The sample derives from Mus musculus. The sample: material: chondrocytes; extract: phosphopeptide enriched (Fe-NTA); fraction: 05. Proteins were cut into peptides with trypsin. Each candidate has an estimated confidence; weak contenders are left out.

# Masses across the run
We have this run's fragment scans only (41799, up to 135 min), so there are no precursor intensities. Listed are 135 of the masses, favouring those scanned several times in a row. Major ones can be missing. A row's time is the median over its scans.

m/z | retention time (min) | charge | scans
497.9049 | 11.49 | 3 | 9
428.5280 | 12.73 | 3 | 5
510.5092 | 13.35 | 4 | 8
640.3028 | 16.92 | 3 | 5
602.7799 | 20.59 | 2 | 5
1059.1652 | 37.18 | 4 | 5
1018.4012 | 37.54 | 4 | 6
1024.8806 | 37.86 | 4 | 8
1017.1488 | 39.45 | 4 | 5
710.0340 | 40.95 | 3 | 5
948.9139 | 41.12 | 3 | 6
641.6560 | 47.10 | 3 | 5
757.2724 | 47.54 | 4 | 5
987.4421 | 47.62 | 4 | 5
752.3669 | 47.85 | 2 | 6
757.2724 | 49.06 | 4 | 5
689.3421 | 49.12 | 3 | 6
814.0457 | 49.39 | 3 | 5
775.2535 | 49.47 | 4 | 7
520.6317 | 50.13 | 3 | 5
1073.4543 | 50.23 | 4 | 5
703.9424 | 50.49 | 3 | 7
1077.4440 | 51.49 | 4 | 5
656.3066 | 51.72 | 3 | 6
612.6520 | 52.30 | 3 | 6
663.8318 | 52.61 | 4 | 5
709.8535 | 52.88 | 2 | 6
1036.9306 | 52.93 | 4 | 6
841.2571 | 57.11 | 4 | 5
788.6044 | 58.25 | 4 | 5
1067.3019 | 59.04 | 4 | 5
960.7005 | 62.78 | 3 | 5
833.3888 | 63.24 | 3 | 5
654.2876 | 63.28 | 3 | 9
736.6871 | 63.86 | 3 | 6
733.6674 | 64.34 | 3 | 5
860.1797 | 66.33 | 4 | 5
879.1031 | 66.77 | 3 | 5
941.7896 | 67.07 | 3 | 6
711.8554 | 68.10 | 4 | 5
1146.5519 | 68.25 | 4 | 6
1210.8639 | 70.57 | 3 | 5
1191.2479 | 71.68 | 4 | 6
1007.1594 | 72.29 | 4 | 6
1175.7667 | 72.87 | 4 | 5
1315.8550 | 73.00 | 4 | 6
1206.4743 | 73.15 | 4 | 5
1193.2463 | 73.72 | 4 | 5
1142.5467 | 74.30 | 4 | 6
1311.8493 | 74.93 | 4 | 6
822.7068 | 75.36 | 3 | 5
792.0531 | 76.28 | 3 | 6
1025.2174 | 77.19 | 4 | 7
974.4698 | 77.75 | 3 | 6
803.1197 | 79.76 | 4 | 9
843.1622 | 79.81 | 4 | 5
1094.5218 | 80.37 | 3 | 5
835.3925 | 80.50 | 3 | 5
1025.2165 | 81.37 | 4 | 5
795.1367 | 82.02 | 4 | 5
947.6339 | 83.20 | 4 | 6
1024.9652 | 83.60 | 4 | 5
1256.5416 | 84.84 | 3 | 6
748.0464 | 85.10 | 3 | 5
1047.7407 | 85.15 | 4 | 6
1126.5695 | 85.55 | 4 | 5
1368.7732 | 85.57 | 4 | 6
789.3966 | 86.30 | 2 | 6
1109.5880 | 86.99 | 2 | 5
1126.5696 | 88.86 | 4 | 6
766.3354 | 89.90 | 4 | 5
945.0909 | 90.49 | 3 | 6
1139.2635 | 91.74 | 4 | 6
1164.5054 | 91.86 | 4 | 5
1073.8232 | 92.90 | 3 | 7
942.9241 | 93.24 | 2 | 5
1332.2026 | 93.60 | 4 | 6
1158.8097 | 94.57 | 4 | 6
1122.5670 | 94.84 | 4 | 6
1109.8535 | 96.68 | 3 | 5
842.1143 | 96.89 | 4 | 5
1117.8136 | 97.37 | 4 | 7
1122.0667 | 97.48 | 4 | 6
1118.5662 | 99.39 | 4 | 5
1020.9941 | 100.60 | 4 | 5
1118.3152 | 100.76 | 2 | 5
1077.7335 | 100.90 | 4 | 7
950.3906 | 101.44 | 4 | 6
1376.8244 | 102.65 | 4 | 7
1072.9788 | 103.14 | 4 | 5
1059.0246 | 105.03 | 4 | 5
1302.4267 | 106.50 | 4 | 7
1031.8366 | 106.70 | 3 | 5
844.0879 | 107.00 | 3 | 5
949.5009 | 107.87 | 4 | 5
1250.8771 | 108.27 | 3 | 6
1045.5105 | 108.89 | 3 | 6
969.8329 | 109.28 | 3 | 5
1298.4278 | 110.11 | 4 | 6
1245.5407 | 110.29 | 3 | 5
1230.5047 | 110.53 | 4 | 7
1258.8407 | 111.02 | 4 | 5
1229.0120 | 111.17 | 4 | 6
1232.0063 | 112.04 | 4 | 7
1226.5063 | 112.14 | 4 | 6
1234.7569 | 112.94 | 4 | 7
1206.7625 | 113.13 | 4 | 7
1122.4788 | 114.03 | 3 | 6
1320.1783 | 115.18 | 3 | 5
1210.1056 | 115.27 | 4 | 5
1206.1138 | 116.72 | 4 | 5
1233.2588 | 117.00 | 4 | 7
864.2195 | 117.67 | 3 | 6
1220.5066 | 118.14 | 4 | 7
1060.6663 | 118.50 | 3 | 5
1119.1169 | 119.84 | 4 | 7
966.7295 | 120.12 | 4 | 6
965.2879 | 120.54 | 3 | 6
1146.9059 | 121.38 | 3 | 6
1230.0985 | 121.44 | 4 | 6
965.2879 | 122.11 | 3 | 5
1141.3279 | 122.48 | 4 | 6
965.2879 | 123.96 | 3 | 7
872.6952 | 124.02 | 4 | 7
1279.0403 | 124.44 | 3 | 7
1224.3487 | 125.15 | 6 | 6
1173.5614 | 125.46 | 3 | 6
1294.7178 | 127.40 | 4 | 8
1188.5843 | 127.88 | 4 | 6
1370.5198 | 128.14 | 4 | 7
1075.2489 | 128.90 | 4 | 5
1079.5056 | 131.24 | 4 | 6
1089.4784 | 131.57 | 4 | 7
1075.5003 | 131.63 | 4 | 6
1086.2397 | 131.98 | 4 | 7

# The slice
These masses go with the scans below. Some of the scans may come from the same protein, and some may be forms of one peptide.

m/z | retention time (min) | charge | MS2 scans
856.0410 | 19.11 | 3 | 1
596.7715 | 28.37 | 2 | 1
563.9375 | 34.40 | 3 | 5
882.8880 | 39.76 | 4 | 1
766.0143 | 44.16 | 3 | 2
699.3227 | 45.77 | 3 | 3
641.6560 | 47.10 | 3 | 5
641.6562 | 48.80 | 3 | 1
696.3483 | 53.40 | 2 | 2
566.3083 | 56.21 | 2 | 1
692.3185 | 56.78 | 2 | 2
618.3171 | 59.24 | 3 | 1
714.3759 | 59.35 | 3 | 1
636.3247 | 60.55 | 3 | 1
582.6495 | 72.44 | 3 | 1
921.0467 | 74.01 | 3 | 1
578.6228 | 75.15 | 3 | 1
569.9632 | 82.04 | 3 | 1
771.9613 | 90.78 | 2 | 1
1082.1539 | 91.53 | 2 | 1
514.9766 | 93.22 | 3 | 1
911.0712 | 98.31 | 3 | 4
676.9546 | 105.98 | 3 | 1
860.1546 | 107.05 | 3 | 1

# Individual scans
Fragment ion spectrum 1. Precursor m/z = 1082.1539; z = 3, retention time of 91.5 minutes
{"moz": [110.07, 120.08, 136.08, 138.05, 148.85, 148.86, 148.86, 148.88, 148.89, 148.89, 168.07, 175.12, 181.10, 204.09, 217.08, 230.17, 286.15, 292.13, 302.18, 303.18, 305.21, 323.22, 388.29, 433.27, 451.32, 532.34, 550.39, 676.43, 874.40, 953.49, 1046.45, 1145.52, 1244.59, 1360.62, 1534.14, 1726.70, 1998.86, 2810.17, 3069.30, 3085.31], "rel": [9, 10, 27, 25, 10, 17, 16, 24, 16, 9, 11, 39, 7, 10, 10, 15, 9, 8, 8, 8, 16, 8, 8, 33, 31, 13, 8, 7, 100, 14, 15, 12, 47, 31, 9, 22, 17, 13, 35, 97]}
Ion assignments: -
Top candidate: no confident match

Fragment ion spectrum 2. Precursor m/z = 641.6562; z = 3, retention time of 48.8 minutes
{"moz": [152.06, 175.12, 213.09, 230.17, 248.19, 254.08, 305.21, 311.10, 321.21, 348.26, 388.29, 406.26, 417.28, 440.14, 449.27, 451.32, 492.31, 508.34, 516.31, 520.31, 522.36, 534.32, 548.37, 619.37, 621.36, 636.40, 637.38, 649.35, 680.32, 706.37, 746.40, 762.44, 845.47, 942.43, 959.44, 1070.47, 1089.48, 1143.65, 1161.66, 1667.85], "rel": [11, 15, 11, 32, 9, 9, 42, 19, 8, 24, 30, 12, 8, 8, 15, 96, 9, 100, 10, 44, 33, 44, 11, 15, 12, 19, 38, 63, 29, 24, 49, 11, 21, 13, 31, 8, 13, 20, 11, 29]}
Ion assignments:
| m/z | ion |
|---|---|
| 451.32 | y1 +K[+304.2071] |
| 522.36 | y2 +A |
| 636.40 | y3 +N |
| 406.26 | b1 +[+304.2071]-T |
| 534.32 | b2 +Q |
| 746.40 | b4 +PD |
| 845.47 | b5 +V |
| 619.37 | y3-NH3 |
| 516.31 | b2-H2O |
| 305.21 | tag ion |
Top candidate: [+304.2071]-TQPDVM[+15.9949]S[+79.9663]QNAK[+304.2071]
Reliability: 0.99

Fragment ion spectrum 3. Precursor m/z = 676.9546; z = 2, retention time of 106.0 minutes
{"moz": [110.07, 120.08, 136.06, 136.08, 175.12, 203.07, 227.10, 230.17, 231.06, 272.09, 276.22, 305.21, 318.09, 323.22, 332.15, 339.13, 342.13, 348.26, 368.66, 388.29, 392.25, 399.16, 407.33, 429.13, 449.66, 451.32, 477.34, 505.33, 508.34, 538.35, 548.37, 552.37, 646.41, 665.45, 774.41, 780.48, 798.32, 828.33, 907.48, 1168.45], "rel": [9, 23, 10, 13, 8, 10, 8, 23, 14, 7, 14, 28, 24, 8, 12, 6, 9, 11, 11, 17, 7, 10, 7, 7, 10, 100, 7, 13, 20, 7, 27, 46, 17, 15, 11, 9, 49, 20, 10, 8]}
Ion assignments: -
Top candidate: not identified

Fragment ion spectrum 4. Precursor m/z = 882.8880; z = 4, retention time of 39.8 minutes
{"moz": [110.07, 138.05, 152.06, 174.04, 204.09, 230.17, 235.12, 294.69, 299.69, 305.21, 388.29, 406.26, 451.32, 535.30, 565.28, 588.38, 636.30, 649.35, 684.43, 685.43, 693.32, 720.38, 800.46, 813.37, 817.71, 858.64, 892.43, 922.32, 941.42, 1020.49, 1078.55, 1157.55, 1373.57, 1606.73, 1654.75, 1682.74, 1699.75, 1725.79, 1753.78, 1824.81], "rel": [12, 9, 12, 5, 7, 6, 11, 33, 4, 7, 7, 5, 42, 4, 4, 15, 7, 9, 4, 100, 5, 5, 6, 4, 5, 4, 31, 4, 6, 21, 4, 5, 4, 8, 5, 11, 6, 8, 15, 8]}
Ion assignments:
| m/z | ion |
|---|---|
| 451.32 | y1 +K[+304.2071] |
| 588.38 | y2 +H |
| 294.69 | y2(2+) |
| 685.43 | y3 +P |
| 800.46 | y4 +D |
| 1078.55 | y6 +YD |
| 1606.73 | y13 |
| 406.26 | b1 +[+304.2071]-T |
| 535.30 | b2 +E |
| 649.35 | b3 +N |
| 720.38 | b4 +A |
| 892.43 | b6 +GD |
| 1020.49 | b7 +Q |
| 1157.55 | b8 +H |
| 636.30 | b10(2+) +GG |
| 693.32 | b12(2+) +GG |
| 813.37 | b16-H3PO4(2+) |
| 1682.74 | b17-H3PO4 |
| 1753.78 | b18-H3PO4 |
| 1824.81 | b19-H3PO4 |
| 941.42 | b20-H3PO4(2+) |
| 1373.57 | b29-H3PO4(2+) |
| 235.12 | PH internal |
| 110.07 | immonium H |
| 305.21 | tag ion |
Top candidate: [+304.2071]-TENAGDQHGGGGGGGS[+79.9663]GAAGGGGGENYDDPHK[+304.2071]
Reliability: 0.99

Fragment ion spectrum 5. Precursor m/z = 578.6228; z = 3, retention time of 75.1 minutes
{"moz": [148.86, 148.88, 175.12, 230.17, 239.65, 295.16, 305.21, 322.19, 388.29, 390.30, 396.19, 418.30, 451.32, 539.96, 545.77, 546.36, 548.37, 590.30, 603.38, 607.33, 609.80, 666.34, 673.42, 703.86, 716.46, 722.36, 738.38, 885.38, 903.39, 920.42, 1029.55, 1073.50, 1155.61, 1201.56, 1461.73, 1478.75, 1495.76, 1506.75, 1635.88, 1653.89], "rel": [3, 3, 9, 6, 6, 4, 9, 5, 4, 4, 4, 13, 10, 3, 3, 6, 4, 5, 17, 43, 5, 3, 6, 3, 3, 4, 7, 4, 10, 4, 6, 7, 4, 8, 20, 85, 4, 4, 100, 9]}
Ion assignments:
| m/z | ion |
|---|---|
| 175.12 | y1 +R |
| 322.19 | y2 +F |
| 239.65 | y3(2+) +R |
| 607.33 | y4 +E |
| 722.36 | y5 +D |
| 418.30 | b1 +[+304.2071]-L |
| 546.36 | b2 +Q |
| 603.38 | b3 +G |
| 716.46 | b4 +L |
| 590.30 | y4-NH3 |
| 295.16 | y4-H2O(2+) |
| 396.19 | y6-H3PO4(2+) |
| 920.42 | y7-H3PO4 |
| 545.77 | y9-H3PO4(2+) |
| 609.80 | y10-H3PO4(2+) |
| 1029.55 | b7-H3PO4 |
| 390.30 | a1 |
| 305.21 | tag ion |
Top candidate: [+304.2071]-LQGLES[+79.9663]DERFR
Reliability: 0.99

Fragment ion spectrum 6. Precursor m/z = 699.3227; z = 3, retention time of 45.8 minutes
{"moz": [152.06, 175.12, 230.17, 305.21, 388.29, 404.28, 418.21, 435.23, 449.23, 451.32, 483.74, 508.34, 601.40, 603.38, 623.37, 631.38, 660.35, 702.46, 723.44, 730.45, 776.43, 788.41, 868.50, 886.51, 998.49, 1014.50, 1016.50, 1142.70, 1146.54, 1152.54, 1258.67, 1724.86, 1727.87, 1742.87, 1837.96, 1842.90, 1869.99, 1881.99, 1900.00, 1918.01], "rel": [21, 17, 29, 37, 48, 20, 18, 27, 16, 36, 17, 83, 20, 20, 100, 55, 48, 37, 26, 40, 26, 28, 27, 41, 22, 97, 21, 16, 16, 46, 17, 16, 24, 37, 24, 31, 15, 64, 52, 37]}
Ion assignments:
| m/z | ion |
|---|---|
| 175.12 | y1 +R |
| 435.23 | y3 +PY |
| 660.35 | y5 +PQ |
| 788.41 | y6 +Q |
| 1014.50 | y8 +PE |
| 418.21 | y3-NH3 |
| 631.38 | b3-H3PO4 |
| 730.45 | b4-H3PO4 |
| 449.23 | b5-H3PO4(2+) |
| 305.21 | tag ion |
Top candidate: [+304.2071]-RTS[+79.9663]VS[+79.9663]SPEQPQPYR
Reliability: 0.50
Alternatives: [+304.2071]-RT[+79.9663]SVS[+79.9663]SPEQPQPYR (0.20); [+304.2071]-RTS[+79.9663]VSS[+79.9663]PEQPQPYR (0.10); [+304.2071]-RTSVS[+79.9663]S[+79.9663]PEQPQPYR (0.10)
The site of the modification is ambiguous.

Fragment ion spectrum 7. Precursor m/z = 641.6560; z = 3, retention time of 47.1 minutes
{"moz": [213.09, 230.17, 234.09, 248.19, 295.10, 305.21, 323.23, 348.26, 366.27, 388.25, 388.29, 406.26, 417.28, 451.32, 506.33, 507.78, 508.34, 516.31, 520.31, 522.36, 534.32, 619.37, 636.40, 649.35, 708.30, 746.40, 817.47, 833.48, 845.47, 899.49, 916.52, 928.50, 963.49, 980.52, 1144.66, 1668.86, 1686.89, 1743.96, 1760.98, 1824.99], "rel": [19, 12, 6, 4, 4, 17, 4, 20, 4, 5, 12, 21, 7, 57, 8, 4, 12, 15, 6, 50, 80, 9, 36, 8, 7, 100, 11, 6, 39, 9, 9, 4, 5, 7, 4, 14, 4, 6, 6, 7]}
The same precursor as scan 2, but 2 min earlier. Shared peaks include that scan's b1, b2, b4, b5, y1, y2 and y3.
Ion assignments:
| m/z | ion |
|---|---|
| 451.32 | y1 +K[+304.2071] |
| 522.36 | y2 +A |
| 636.40 | y3 +N |
| 406.26 | b1 +[+304.2071]-T |
| 534.32 | b2 +Q |
| 746.40 | b4 +PD |
| 845.47 | b5 +V |
| 619.37 | y3-NH3 |
| 833.48 | y5-H3PO4 |
| 980.52 | y6-H3PO4 |
| 516.31 | b2-H2O |
| 928.50 | b6-CH4SO |
| 506.33 | a2 |
| 817.47 | a5 |
| 213.09 | PD internal |
| 305.21 | tag ion |
Top candidate: [+304.2071]-TQPDVM[+15.9949]S[+79.9663]QNAK[+304.2071]
Reliability: 0.99

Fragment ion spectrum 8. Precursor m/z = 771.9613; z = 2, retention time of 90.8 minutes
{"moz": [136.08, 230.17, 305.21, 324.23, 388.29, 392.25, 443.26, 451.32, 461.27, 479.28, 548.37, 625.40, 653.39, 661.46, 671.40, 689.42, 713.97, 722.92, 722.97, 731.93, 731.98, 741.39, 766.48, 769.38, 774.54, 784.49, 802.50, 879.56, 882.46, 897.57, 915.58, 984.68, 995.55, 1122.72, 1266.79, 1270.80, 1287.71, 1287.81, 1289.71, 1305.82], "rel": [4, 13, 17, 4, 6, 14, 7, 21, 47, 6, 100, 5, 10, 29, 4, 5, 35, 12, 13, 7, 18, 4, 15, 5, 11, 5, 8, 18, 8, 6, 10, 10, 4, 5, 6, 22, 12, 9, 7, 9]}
Ion assignments:
| m/z | ion |
|---|---|
| 451.32 | y1 +K[+304.2071] |
| 548.37 | y2 +P |
| 661.46 | y3 +L |
| 774.54 | y4 +I |
| 984.68 | y6 +PI |
| 392.25 | b1 +[+304.2071]-S |
| 769.38 | b4 +S[+79.9663]PI |
| 882.46 | b5 +I |
| 995.55 | b6 +L |
| 461.27 | b2-H3PO4 |
| 671.40 | b4-H3PO4 |
| 784.49 | b5-H3PO4 |
| 897.57 | b6-H3PO4 |
| 741.39 | a4 |
| 722.97 | parent-H3PO4(2+) |
| 324.23 | PII internal |
| 305.21 | tag ion |
Top candidate: [+304.2071]-SS[+79.9663]PIILPK[+304.2071]
Reliability: 0.99

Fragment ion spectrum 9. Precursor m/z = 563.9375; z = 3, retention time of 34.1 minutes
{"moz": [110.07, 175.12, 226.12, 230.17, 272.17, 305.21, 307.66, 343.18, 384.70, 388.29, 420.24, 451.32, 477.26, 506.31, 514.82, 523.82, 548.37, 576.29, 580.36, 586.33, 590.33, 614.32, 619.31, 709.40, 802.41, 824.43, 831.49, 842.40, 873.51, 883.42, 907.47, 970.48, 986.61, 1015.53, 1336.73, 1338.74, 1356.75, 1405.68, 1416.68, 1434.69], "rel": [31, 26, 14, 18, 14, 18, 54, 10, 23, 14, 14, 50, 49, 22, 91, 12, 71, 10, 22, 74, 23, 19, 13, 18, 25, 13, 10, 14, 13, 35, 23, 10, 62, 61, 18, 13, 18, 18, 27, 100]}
Ion assignments:
| m/z | ion |
|---|---|
| 451.32 | y1 +K[+304.2071] |
| 580.36 | y2 +E |
| 709.40 | y3 +E |
| 824.43 | y4 +D |
| 420.24 | b1 +[+304.2071]-D |
| 477.26 | b2 +G |
| 614.32 | b3 +H |
| 307.66 | b3(2+) |
| 343.18 | b4(2+) +A |
| 907.47 | y5-H3PO4 |
| 384.70 | b5-H3PO4(2+) |
| 883.42 | b6-H3PO4 |
| 586.33 | a3 |
| 110.07 | immonium H |
| 305.21 | tag ion |
Top candidate: [+304.2071]-DGHAT[+79.9663]DEEK[+304.2071]
Reliability: 0.99

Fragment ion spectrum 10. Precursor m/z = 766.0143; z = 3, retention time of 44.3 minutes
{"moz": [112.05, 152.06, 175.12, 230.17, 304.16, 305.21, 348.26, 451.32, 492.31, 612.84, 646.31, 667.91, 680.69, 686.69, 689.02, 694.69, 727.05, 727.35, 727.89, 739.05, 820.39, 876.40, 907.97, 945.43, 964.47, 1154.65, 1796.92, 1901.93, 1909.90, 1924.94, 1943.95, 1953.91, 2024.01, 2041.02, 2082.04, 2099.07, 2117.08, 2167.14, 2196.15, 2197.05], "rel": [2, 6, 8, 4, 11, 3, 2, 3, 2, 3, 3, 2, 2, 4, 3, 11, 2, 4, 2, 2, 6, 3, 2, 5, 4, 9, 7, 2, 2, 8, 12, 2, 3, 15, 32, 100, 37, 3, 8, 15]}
Ion assignments:
| m/z | ion |
|---|---|
| 175.12 | y1 +R |
| 304.16 | y2 +E |
| 646.31 | y6 |
| 876.40 | y8 +TE |
| 945.43 | y9-H3PO4 |
| 492.31 | b6-H3PO4(2+) |
| 305.21 | tag ion |
Top candidate: [+304.2071]-RPS[+79.9663]LSRGDS[+79.9663]TEAAAEER
Reliability: 0.45
Alternatives: [+304.2071]-RPSLS[+79.9663]RGDS[+79.9663]TEAAAEER (0.45); another sequence or form (0.10)
The site of the modification is ambiguous.

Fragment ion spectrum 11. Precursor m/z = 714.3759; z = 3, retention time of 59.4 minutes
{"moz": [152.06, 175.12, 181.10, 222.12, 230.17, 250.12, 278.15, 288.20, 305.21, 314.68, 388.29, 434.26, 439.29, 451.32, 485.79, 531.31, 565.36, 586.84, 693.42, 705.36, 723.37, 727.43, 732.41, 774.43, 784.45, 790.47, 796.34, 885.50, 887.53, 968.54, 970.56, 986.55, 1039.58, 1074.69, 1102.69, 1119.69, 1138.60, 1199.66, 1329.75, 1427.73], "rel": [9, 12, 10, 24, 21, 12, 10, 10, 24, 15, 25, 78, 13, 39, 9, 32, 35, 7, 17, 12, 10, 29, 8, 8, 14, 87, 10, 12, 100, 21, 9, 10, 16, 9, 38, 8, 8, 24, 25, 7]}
Ion assignments:
| m/z | ion |
|---|---|
| 451.32 | y1 +K[+304.2071] |
| 565.36 | y2 +N |
| 693.42 | y3 +Q |
| 790.47 | y4 +P |
| 887.53 | y5 +P |
| 434.26 | b1 +[+304.2071]-E |
| 531.31 | b2 +P |
| 727.43 | b4 +PV |
| 784.45 | b5 +G |
| 885.50 | b6 +T |
| 986.55 | b7 +T |
| 970.56 | y6-H3PO4 |
| 485.79 | y6-H3PO4(2+) |
| 968.54 | b7-H2O |
| 305.21 | tag ion |
Top candidate: [+304.2071]-EPPVGTTST[+79.9663]PPQNK[+304.2071]
Reliability: 0.98

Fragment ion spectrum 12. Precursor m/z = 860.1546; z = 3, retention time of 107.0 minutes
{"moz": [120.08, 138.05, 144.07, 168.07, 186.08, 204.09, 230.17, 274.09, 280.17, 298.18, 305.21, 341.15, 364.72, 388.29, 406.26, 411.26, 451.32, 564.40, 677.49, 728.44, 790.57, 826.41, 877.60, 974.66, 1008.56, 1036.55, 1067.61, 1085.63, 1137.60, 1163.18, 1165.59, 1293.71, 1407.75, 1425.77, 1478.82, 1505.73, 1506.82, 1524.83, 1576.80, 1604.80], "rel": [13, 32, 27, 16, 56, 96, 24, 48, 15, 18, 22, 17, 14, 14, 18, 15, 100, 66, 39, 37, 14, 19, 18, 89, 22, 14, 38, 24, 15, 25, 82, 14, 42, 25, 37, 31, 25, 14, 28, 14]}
Ion assignments:
| m/z | ion |
|---|---|
| 451.32 | y1 +K[+304.2071] |
| 564.40 | y2 +L |
| 677.49 | y3 +L |
| 790.57 | y4 +L |
| 877.60 | y5 +S |
| 974.66 | y6 +P |
| 406.26 | b1 +[+304.2071]-T |
| 826.41 | b4 +PRS[+79.9663] |
| 1036.55 | b6 +PL |
| 1165.59 | b7 +E |
| 1505.73 | b10 +PEN |
| 1604.80 | b11 +V |
| 728.44 | b4-H3PO4 |
| 364.72 | b4-H3PO4(2+) |
| 1067.61 | b7-H3PO4 |
| 1293.71 | b9-H3PO4 |
| 1407.75 | b10-H3PO4 |
| 1506.82 | b11-H3PO4 |
| 1008.56 | a6 |
| 1137.60 | a7 |
| 1576.80 | a11 |
| 280.17 | PSL-H2O internal |
| 298.18 | PSL internal |
| 341.15 | PEN internal |
| 411.26 | PSLL internal |
| 305.21 | tag ion |
Top candidate: [+304.2071]-TPRS[+79.9663]PLEPENVPSLLLK[+304.2071]
Reliability: 0.99

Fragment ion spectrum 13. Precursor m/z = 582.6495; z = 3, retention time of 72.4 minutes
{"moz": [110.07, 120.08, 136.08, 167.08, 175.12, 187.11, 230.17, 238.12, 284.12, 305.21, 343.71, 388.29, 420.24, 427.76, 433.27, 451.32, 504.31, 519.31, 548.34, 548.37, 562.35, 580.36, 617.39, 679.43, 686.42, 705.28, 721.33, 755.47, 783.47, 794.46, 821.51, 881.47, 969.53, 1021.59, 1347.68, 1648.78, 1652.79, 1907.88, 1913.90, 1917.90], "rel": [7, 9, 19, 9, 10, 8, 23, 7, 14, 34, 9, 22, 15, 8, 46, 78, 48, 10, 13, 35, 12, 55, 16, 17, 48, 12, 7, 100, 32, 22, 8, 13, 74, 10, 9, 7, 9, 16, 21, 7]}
Ion assignments:
| m/z | ion |
|---|---|
| 451.32 | y1 +K[+304.2071] |
| 580.36 | y2 +E |
| 679.43 | y3 +V |
| 794.46 | y4 +D |
| 433.27 | b1 +[+304.2071]-Q |
| 504.31 | b2 +A |
| 617.39 | b3 +L |
| 562.35 | y2-H2O |
| 686.42 | b4-H3PO4 |
| 783.47 | b5-H3PO4 |
| 969.53 | b7-H3PO4 |
| 284.12 | PAD internal |
| 305.21 | tag ion |
Top candidate: [+304.2071]-QALS[+79.9663]PADVEK[+304.2071]
Reliability: 0.99

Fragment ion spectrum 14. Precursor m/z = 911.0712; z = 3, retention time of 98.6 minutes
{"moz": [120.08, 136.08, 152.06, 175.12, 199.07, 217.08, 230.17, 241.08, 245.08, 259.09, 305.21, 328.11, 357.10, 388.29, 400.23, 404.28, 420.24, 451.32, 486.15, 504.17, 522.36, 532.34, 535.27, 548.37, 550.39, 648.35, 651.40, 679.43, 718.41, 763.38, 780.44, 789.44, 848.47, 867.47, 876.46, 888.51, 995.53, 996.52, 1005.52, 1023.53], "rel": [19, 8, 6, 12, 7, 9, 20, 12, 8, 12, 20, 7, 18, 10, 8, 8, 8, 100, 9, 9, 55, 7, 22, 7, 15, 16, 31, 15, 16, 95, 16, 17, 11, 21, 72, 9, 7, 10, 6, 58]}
Ion assignments:
| m/z | ion |
|---|---|
| 451.32 | y1 +K[+304.2071] |
| 522.36 | y2 +A |
| 651.40 | y3 +E |
| 780.44 | y4 +E |
| 867.47 | y5 +S |
| 996.52 | y6 +E |
| 420.24 | b1 +[+304.2071]-D |
| 535.27 | b2 +D |
| 648.35 | b3 +I |
| 763.38 | b4 +D |
| 876.46 | b5 +L |
| 1023.53 | b6 +F |
| 1005.52 | b6-H2O |
| 848.47 | a5 |
| 995.53 | a6 |
| 199.07 | ES-H2O internal |
| 217.08 | ES internal |
| 241.08 | EE-H2O internal |
| 245.08 | DE internal |
| 259.09 | EE internal |
| 120.08 | immonium F |
| 305.21 | tag ion |
Top candidate: [+304.2071]-DDIDLFGS[+79.9663]DDEEESEEAK[+304.2071]
Reliability: 0.99

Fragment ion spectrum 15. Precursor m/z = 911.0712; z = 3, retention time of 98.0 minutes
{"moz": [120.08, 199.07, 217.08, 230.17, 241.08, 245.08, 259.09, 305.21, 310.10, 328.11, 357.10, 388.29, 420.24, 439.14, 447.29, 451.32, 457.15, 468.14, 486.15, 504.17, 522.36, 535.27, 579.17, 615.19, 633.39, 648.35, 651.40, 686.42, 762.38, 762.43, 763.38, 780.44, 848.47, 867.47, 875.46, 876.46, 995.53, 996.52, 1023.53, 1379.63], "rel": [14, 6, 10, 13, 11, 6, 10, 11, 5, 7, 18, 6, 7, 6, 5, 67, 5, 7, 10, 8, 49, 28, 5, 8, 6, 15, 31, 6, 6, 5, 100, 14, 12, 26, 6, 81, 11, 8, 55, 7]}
The same precursor as scan 14. Recurring here: that scan's b5, b6, y1, y2, y3, y4, y5 and y6.
Ion assignments:
| m/z | ion |
|---|---|
| 451.32 | y1 +K[+304.2071] |
| 522.36 | y2 +A |
| 651.40 | y3 +E |
| 780.44 | y4 +E |
| 867.47 | y5 +S |
| 996.52 | y6 +E |
| 420.24 | b1 +[+304.2071]-D |
| 535.27 | b2 +D |
| 648.35 | b3 +I |
| 763.38 | b4 +D |
| 876.46 | b5 +L |
| 1023.53 | b6 +F |
| 633.39 | y3-H2O |
| 762.43 | y4-H2O |
| 1379.63 | b10-H3PO4 |
| 848.47 | a5 |
| 995.53 | a6 |
| 199.07 | ES-H2O internal |
| 217.08 | ES internal |
| 241.08 | EE-H2O internal |
| 245.08 | DE internal |
| 259.09 | EE internal |
| 120.08 | immonium F |
| 305.21 | tag ion |
Top candidate: [+304.2071]-DDIDLFGS[+79.9663]DDEEESEEAK[+304.2071]
Reliability: 0.99

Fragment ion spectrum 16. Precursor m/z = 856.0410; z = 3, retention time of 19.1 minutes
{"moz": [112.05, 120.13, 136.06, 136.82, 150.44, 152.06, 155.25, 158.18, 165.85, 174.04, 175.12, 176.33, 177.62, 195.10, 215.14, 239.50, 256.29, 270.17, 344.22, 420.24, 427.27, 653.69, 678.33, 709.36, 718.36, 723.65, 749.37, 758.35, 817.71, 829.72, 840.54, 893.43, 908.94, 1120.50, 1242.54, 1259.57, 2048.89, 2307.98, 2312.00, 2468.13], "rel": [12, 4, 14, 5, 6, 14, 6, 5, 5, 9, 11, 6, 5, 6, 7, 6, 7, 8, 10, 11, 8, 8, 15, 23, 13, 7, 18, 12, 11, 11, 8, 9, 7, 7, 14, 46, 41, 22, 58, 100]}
Ion assignments:
| m/z | ion |
|---|---|
| 175.12 | y1 +R |
| 420.24 | b1 +[+304.2071]-D |
| 678.33 | b5 |
| 749.37 | b6 +A |
| 893.43 | b8 +SG |
| 1259.57 | y13-H3PO4 |
| 2048.89 | y23-H3PO4 |
Top candidate: [+304.2071]-DGSGGASGTSQPSSGGGSSNS[+79.9663]RER
Reliability: 0.20
Alternatives: [+304.2071]-DGSGGASGTSQPSSGGGSS[+79.9663]NSRER (0.20); [+304.2071]-DGSGGASGTSQPSSGGGS[+79.9663]SNSRER (0.20); [+304.2071]-DGSGGASGTSQPSS[+79.9663]GGGSSNSRER (0.10); another sequence or form (0.30)
The site of the modification is ambiguous.

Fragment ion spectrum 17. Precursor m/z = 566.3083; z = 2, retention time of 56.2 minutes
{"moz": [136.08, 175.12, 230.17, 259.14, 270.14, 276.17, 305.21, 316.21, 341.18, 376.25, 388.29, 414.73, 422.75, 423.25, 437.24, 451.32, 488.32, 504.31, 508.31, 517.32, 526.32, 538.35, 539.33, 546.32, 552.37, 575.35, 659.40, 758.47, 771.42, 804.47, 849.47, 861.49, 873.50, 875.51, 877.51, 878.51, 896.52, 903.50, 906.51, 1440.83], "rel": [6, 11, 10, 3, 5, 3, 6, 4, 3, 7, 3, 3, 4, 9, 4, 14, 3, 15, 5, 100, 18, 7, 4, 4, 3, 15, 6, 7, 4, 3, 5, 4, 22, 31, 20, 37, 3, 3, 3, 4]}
Ion assignments:
| m/z | ion |
|---|---|
| 175.12 | y1 +R |
| 276.17 | y2 +T |
| 488.32 | y4 +LV |
| 575.35 | y5 +S |
| 259.14 | y2-NH3 |
| 546.32 | b3-H3PO4 |
| 659.40 | b4-H3PO4 |
| 758.47 | b5-H3PO4 |
| 517.32 | parent-H3PO4(2+) |
| 305.21 | tag ion |
Top candidate: [+304.2071]-T[+79.9663]ASLVTR
Reliability: 0.90
Alternatives: [+304.2071]-TAS[+79.9663]LVTR (0.05)
The site of the modification is ambiguous.

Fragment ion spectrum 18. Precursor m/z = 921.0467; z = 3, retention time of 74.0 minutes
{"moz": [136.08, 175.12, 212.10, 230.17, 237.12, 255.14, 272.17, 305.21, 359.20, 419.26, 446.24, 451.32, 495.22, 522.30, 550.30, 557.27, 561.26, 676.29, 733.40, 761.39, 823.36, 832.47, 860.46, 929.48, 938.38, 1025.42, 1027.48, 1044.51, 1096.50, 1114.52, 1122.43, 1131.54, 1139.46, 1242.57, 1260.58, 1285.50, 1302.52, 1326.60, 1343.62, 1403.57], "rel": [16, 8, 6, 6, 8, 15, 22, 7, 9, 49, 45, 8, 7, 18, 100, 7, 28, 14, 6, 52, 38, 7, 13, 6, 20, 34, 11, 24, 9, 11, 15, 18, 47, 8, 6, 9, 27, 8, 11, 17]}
Ion assignments:
| m/z | ion |
|---|---|
| 175.12 | y1 +R |
| 272.17 | y2 +P |
| 359.20 | y3 +S |
| 446.24 | y4 +S |
| 561.26 | y5 +D |
| 676.29 | y6 +D |
| 823.36 | y7 +F |
| 938.38 | y8 +D |
| 1025.42 | y9 +S |
| 1139.46 | y10 +N |
| 1302.52 | y11 +Y |
| 1403.57 | y12 +T |
| 419.26 | b1 +[+304.2071]-N |
| 550.30 | b2 +M |
| 761.39 | b4 +PN |
| 860.46 | b5 +V |
| 255.14 | y2-NH3 |
| 1122.43 | y10-NH3 |
| 1285.50 | y11-NH3 |
| 929.48 | b6-H3PO4 |
| 1044.51 | b7-H3PO4 |
| 1131.54 | b8-H3PO4 |
| 1260.58 | b9-H3PO4 |
| 522.30 | a2 |
| 733.40 | a4 |
| 832.47 | a5 |
| 212.10 | PN internal |
| 136.08 | immonium Y |
| 305.21 | tag ion |
Top candidate: [+304.2071]-NMPNVS[+79.9663]DSETYNSDFDDSSPR
Reliability: 0.85
Alternatives: [+304.2071]-NMPNVSDS[+79.9663]ETYNSDFDDSSPR (0.10)
The site of the modification is ambiguous.

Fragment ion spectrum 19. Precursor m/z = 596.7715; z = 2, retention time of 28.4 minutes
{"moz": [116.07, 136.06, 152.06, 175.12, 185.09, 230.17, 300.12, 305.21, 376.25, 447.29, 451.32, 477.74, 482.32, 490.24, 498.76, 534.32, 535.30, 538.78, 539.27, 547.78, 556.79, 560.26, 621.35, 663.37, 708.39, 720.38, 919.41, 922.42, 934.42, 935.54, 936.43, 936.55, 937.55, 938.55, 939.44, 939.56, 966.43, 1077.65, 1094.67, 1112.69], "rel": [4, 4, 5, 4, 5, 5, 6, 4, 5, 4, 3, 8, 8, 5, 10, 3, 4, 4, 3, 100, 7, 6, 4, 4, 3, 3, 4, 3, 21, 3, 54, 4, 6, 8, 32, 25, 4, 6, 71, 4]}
Ion assignments:
| m/z | ion |
|---|---|
| 175.12 | y1 +R |
| 535.30 | b2 +[+304.2071]-TE |
| 663.37 | b3 +Q |
| 720.38 | b4 +G |
| 560.26 | y5-H3PO4 |
| 547.78 | parent-H3PO4(2+) |
| 305.21 | tag ion |
Top candidate: [+304.2071]-TEQGMS[+79.9663]R
Reliability: 0.99

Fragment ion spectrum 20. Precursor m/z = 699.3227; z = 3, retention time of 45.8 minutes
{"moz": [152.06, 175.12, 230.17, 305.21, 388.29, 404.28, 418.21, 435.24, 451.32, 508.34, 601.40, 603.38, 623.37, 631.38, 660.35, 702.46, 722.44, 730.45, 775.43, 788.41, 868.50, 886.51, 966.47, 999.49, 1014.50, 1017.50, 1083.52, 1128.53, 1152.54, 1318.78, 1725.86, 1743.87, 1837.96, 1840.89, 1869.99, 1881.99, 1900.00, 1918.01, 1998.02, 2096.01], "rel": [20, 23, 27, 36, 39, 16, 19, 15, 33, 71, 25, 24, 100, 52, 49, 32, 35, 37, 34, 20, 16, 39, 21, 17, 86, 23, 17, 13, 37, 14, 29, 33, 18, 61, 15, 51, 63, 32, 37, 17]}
Ion assignments:
| m/z | ion |
|---|---|
| 175.12 | y1 +R |
| 435.24 | y3 +PY |
| 660.35 | y5 +PQ |
| 788.41 | y6 +Q |
| 1014.50 | y8 +PE |
| 418.21 | y3-NH3 |
| 1083.52 | y9-H3PO4 |
| 631.38 | b3-H3PO4 |
| 730.45 | b4-H3PO4 |
| 305.21 | tag ion |
Top candidate: [+304.2071]-RTS[+79.9663]VSS[+79.9663]PEQPQPYR
Reliability: 0.45
Alternatives: [+304.2071]-RTSVS[+79.9663]S[+79.9663]PEQPQPYR (0.30); [+304.2071]-RT[+79.9663]SVSS[+79.9663]PEQPQPYR (0.20)
The site of the modification is ambiguous.

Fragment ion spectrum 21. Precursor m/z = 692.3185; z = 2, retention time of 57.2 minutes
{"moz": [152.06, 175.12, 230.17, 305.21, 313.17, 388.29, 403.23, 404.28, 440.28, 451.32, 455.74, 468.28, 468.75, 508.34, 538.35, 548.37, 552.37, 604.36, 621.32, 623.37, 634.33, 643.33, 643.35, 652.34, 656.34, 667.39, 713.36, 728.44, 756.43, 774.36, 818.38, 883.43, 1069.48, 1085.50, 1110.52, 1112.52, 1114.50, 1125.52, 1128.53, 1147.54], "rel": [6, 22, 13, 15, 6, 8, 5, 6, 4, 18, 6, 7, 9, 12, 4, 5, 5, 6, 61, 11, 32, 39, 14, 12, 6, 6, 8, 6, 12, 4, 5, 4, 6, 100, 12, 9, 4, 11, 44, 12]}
Ion assignments:
| m/z | ion |
|---|---|
| 175.12 | y1 +R |
| 403.23 | y3 +VE |
| 468.28 | b1 +[+304.2071]-Y |
| 656.34 | b3 +GM |
| 713.36 | b4 +G |
| 818.38 | y8-H3PO4 |
| 883.43 | b6-H3PO4 |
| 440.28 | a1 |
| 643.33 | parent-H3PO4(2+) |
| 305.21 | tag ion |
Top candidate: [+304.2071]-YGMGTS[+79.9663]VER
Reliability: 0.80
Alternatives: [+304.2071]-YGMGT[+79.9663]SVER (0.20)
The site of the modification is ambiguous.

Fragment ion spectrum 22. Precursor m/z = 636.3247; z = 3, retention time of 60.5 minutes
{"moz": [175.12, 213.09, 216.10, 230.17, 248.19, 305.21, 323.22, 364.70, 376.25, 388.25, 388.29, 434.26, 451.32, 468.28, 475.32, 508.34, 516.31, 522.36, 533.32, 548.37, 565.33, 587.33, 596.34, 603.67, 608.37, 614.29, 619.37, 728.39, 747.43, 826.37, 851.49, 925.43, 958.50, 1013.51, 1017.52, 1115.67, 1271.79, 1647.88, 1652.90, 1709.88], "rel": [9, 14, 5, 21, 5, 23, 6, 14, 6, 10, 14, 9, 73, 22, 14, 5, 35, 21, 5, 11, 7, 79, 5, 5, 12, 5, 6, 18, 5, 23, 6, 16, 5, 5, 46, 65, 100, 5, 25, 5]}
Ion assignments:
| m/z | ion |
|---|---|
| 451.32 | y1 +K[+304.2071] |
| 522.36 | y2 +A |
| 851.49 | y5 +SQN |
| 614.29 | b2 +[+304.2071]-T[+79.9663]Q |
| 826.37 | b4 +PD |
| 925.43 | b5 +V |
| 619.37 | y3-NH3 |
| 747.43 | y4-NH3 |
| 516.31 | b2-H3PO4 |
| 728.39 | b4-H3PO4 |
| 958.50 | b6-H3PO4 |
| 603.67 | parent-H3PO4(3+) |
| 305.21 | tag ion |
Top candidate: [+304.2071]-T[+79.9663]QPDVMSQNAK[+304.2071]
Reliability: 0.99

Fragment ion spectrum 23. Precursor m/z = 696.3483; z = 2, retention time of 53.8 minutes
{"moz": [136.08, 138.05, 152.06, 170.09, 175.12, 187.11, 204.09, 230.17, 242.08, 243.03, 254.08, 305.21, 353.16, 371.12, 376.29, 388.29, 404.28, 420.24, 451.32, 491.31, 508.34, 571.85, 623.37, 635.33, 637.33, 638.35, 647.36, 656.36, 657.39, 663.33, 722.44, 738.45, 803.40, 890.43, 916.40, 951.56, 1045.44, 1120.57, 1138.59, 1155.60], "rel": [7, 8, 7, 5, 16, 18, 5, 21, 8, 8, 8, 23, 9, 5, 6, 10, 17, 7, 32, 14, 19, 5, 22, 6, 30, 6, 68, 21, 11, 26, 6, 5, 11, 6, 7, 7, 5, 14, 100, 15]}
Ion assignments:
| m/z | ion |
|---|---|
| 175.12 | y1 +R |
| 637.33 | y5 |
| 404.28 | b1 +[+304.2071]-V |
| 491.31 | b2 +S |
| 803.40 | y7-H3PO4 |
| 890.43 | y8-H3PO4 |
| 657.39 | b4-H3PO4 |
| 376.29 | a1 |
| 647.36 | parent-H3PO4(2+) |
| 136.08 | immonium Y |
| 305.21 | tag ion |
Top candidate: [+304.2071]-VSPS[+79.9663]PTTYR
Reliability: 0.98

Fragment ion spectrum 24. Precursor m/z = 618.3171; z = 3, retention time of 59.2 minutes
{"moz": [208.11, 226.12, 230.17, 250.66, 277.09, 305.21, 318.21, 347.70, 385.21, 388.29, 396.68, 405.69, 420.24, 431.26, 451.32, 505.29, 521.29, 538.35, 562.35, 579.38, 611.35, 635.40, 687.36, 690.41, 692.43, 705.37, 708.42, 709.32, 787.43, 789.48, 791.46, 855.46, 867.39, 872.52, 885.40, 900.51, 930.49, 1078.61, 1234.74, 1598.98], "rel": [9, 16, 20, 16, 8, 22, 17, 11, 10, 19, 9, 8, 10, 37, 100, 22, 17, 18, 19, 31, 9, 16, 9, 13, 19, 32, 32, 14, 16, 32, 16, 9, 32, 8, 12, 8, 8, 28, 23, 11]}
Ion assignments:
| m/z | ion |
|---|---|
| 451.32 | y1 +K[+304.2071] |
| 579.38 | y2 +Q |
| 708.42 | y3 +E |
| 855.46 | y4 +M[+15.9949] |
| 885.40 | b6 |
| 562.35 | y2-NH3 |
| 690.41 | y3-H2O |
| 791.46 | y4-CH4SO |
| 431.26 | b2-H3PO4 |
| 709.32 | b4-H2O |
| 787.43 | b6-H3PO4 |
| 867.39 | b6-H2O |
| 900.51 | b7-H3PO4 |
| 277.09 | M[+15.9949]E internal |
| 305.21 | tag ion |
Top candidate: [+304.2071]-GS[+79.9663]PTTGLM[+15.9949]EQK[+304.2071]
Reliability: 0.99

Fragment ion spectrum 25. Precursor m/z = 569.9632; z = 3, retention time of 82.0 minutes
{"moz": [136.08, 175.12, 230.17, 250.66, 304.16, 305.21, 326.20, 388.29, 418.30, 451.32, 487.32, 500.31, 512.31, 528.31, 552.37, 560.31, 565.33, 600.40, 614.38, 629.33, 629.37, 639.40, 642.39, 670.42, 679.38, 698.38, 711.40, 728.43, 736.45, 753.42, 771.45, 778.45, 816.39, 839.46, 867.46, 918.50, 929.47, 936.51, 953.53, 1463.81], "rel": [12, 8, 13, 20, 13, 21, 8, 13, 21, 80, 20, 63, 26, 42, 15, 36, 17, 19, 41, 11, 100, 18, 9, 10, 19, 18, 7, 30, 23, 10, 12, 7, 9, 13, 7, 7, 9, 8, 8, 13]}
Ion assignments:
| m/z | ion |
|---|---|
| 451.32 | y1 +K[+304.2071] |
| 614.38 | y2 +Y |
| 728.43 | y3 +N |
| 953.53 | y5 +PQ |
| 711.40 | y3-NH3 |
| 839.46 | y4-NH3 |
| 936.51 | y5-NH3 |
| 560.31 | b2-H3PO4 |
| 136.08 | immonium Y |
| 305.21 | tag ion |
Top candidate: [+304.2071]-WS[+79.9663]PPQNYK[+304.2071]
Reliability: 0.99

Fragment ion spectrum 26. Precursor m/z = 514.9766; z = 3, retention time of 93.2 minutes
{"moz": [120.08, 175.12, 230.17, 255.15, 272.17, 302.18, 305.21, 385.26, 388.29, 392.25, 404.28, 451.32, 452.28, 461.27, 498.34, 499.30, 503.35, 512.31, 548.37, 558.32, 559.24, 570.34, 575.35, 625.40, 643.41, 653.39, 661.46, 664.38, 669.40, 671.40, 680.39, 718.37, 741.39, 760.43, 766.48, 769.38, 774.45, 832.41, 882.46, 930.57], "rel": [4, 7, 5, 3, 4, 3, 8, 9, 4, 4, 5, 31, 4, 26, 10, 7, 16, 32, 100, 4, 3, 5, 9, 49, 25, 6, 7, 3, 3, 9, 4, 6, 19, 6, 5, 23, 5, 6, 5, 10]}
The same neutral mass as scan 8, at another charge, but 2 min later. The peaks in common include that scan's b1, b4, b5, y1, y2 and y3.
Ion assignments:
| m/z | ion |
|---|---|
| 451.32 | y1 +K[+304.2071] |
| 548.37 | y2 +P |
| 661.46 | y3 +L |
| 392.25 | b1 +[+304.2071]-S |
| 559.24 | b2 +S[+79.9663] |
| 769.38 | b4 +PI |
| 882.46 | b5 +I |
| 461.27 | b2-H3PO4 |
| 558.32 | b3-H3PO4 |
| 671.40 | b4-H3PO4 |
| 741.39 | a4 |
| 305.21 | tag ion |
Top candidate: [+304.2071]-SS[+79.9663]PIILPK[+304.2071]
Reliability: 0.99

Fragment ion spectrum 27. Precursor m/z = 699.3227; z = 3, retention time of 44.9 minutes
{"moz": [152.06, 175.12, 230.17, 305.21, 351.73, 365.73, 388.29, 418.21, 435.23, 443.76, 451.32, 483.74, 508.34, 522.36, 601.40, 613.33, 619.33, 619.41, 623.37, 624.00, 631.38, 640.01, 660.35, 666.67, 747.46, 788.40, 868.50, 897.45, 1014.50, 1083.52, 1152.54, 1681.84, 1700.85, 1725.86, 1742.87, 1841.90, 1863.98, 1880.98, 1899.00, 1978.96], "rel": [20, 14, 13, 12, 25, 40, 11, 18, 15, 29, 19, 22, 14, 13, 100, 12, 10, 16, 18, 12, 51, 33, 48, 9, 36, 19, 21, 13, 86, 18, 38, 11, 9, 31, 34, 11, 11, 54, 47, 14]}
Ion assignments:
| m/z | ion |
|---|---|
| 175.12 | y1 +R |
| 435.23 | y3 +PY |
| 660.35 | y5 +PQ |
| 788.40 | y6 +Q |
| 1014.50 | y8 +PE |
| 418.21 | y3-NH3 |
| 1083.52 | y9-H3PO4 |
| 631.38 | b3-H3PO4 |
| 365.73 | b4-H3PO4(2+) |
| 897.45 | b5-H2O |
| 305.21 | tag ion |
Top candidate: [+304.2071]-RTS[+79.9663]VSS[+79.9663]PEQPQPYR
Reliability: 0.65
Alternatives: [+304.2071]-RT[+79.9663]SVSS[+79.9663]PEQPQPYR (0.20); [+304.2071]-RTS[+79.9663]VS[+79.9663]SPEQPQPYR (0.10)
The site of the modification is ambiguous.

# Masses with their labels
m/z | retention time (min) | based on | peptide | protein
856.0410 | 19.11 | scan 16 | [+304.2071]-DGSGGASGTSQPSSGGGSSNS[+79.9663]RER (only a guess) | Cdk12, if the peptide is right
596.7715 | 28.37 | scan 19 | [+304.2071]-TEQGMS[+79.9663]R | Taok1
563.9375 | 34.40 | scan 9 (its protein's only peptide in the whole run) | [+304.2071]-DGHAT[+79.9663]DEEK[+304.2071] | Tacc1 (rests on one peptide)
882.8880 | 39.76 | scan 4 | [+304.2071]-TENAGDQHGGGGGGGS[+79.9663]GAAGGGGGENYDDPHK[+304.2071] | Hnrnpl
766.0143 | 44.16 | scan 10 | [+304.2071]-RPS[+79.9663]LSRGDS[+79.9663]TEAAAEER (site uncertain) | Fam83h
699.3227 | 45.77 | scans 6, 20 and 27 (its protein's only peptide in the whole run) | [+304.2071]-RTS[+79.9663]VSS[+79.9663]PEQPQPYR (site uncertain) | Dennd1a (rests on one peptide)
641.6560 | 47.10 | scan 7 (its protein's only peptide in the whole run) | [+304.2071]-TQPDVM[+15.9949]S[+79.9663]QNAK[+304.2071] | Smg1 (rests on one peptide)
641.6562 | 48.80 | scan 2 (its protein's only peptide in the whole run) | [+304.2071]-TQPDVM[+15.9949]S[+79.9663]QNAK[+304.2071] | Smg1 (rests on one peptide)
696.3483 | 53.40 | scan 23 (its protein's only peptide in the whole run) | [+304.2071]-VSPS[+79.9663]PTTYR | Bcr (rests on one peptide)
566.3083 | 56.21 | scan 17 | [+304.2071]-T[+79.9663]ASLVTR (site uncertain) | Taok1
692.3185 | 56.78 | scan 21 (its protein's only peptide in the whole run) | [+304.2071]-YGMGTS[+79.9663]VER (site uncertain) | Pdha1 (rests on one peptide)
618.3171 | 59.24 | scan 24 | [+304.2071]-GS[+79.9663]PTTGLM[+15.9949]EQK[+304.2071] | Fam83h
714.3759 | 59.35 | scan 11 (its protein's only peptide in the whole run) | [+304.2071]-EPPVGTTST[+79.9663]PPQNK[+304.2071] | Zbtb33 (rests on one peptide)
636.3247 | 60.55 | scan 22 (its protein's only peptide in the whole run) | [+304.2071]-T[+79.9663]QPDVMSQNAK[+304.2071] | Smg1 (rests on one peptide)
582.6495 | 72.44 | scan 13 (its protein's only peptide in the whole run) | [+304.2071]-QALS[+79.9663]PADVEK[+304.2071] | Meox2 (rests on one peptide)
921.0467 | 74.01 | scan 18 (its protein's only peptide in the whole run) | [+304.2071]-NMPNVS[+79.9663]DSETYNSDFDDSSPR (site uncertain) | Dnttip2 (rests on one peptide)
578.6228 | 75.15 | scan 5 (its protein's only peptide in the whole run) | [+304.2071]-LQGLES[+79.9663]DERFR | Prdx4 (rests on one peptide)
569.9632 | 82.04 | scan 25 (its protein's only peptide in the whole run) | [+304.2071]-WS[+79.9663]PPQNYK[+304.2071] | Zfyve19 (rests on one peptide)
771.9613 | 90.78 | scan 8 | [+304.2071]-SS[+79.9663]PIILPK[+304.2071] | Cdk12
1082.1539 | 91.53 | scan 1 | no label | -
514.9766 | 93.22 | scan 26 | [+304.2071]-SS[+79.9663]PIILPK[+304.2071] | Cdk12
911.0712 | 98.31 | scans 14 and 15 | [+304.2071]-DDIDLFGS[+79.9663]DDEEESEEAK[+304.2071] | Eef1b
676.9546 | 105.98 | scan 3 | no label | -
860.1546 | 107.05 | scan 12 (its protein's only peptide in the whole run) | [+304.2071]-TPRS[+79.9663]PLEPENVPSLLLK[+304.2071] | Tut4 (rests on one peptide)

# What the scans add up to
- Scans 10 and 24: 2 peptides of Protein FAM83H (Fam83h, Q148V8). These scans cover residues 925-935 and 1033-1049 of its 1209 residues.
- Scans 17 and 19: 2 peptides of Serine/threonine-protein kinase TAO1 (Taok1, Q5F2E8). These scans cover residues 443-449 and 978-984 of its 1001 residues.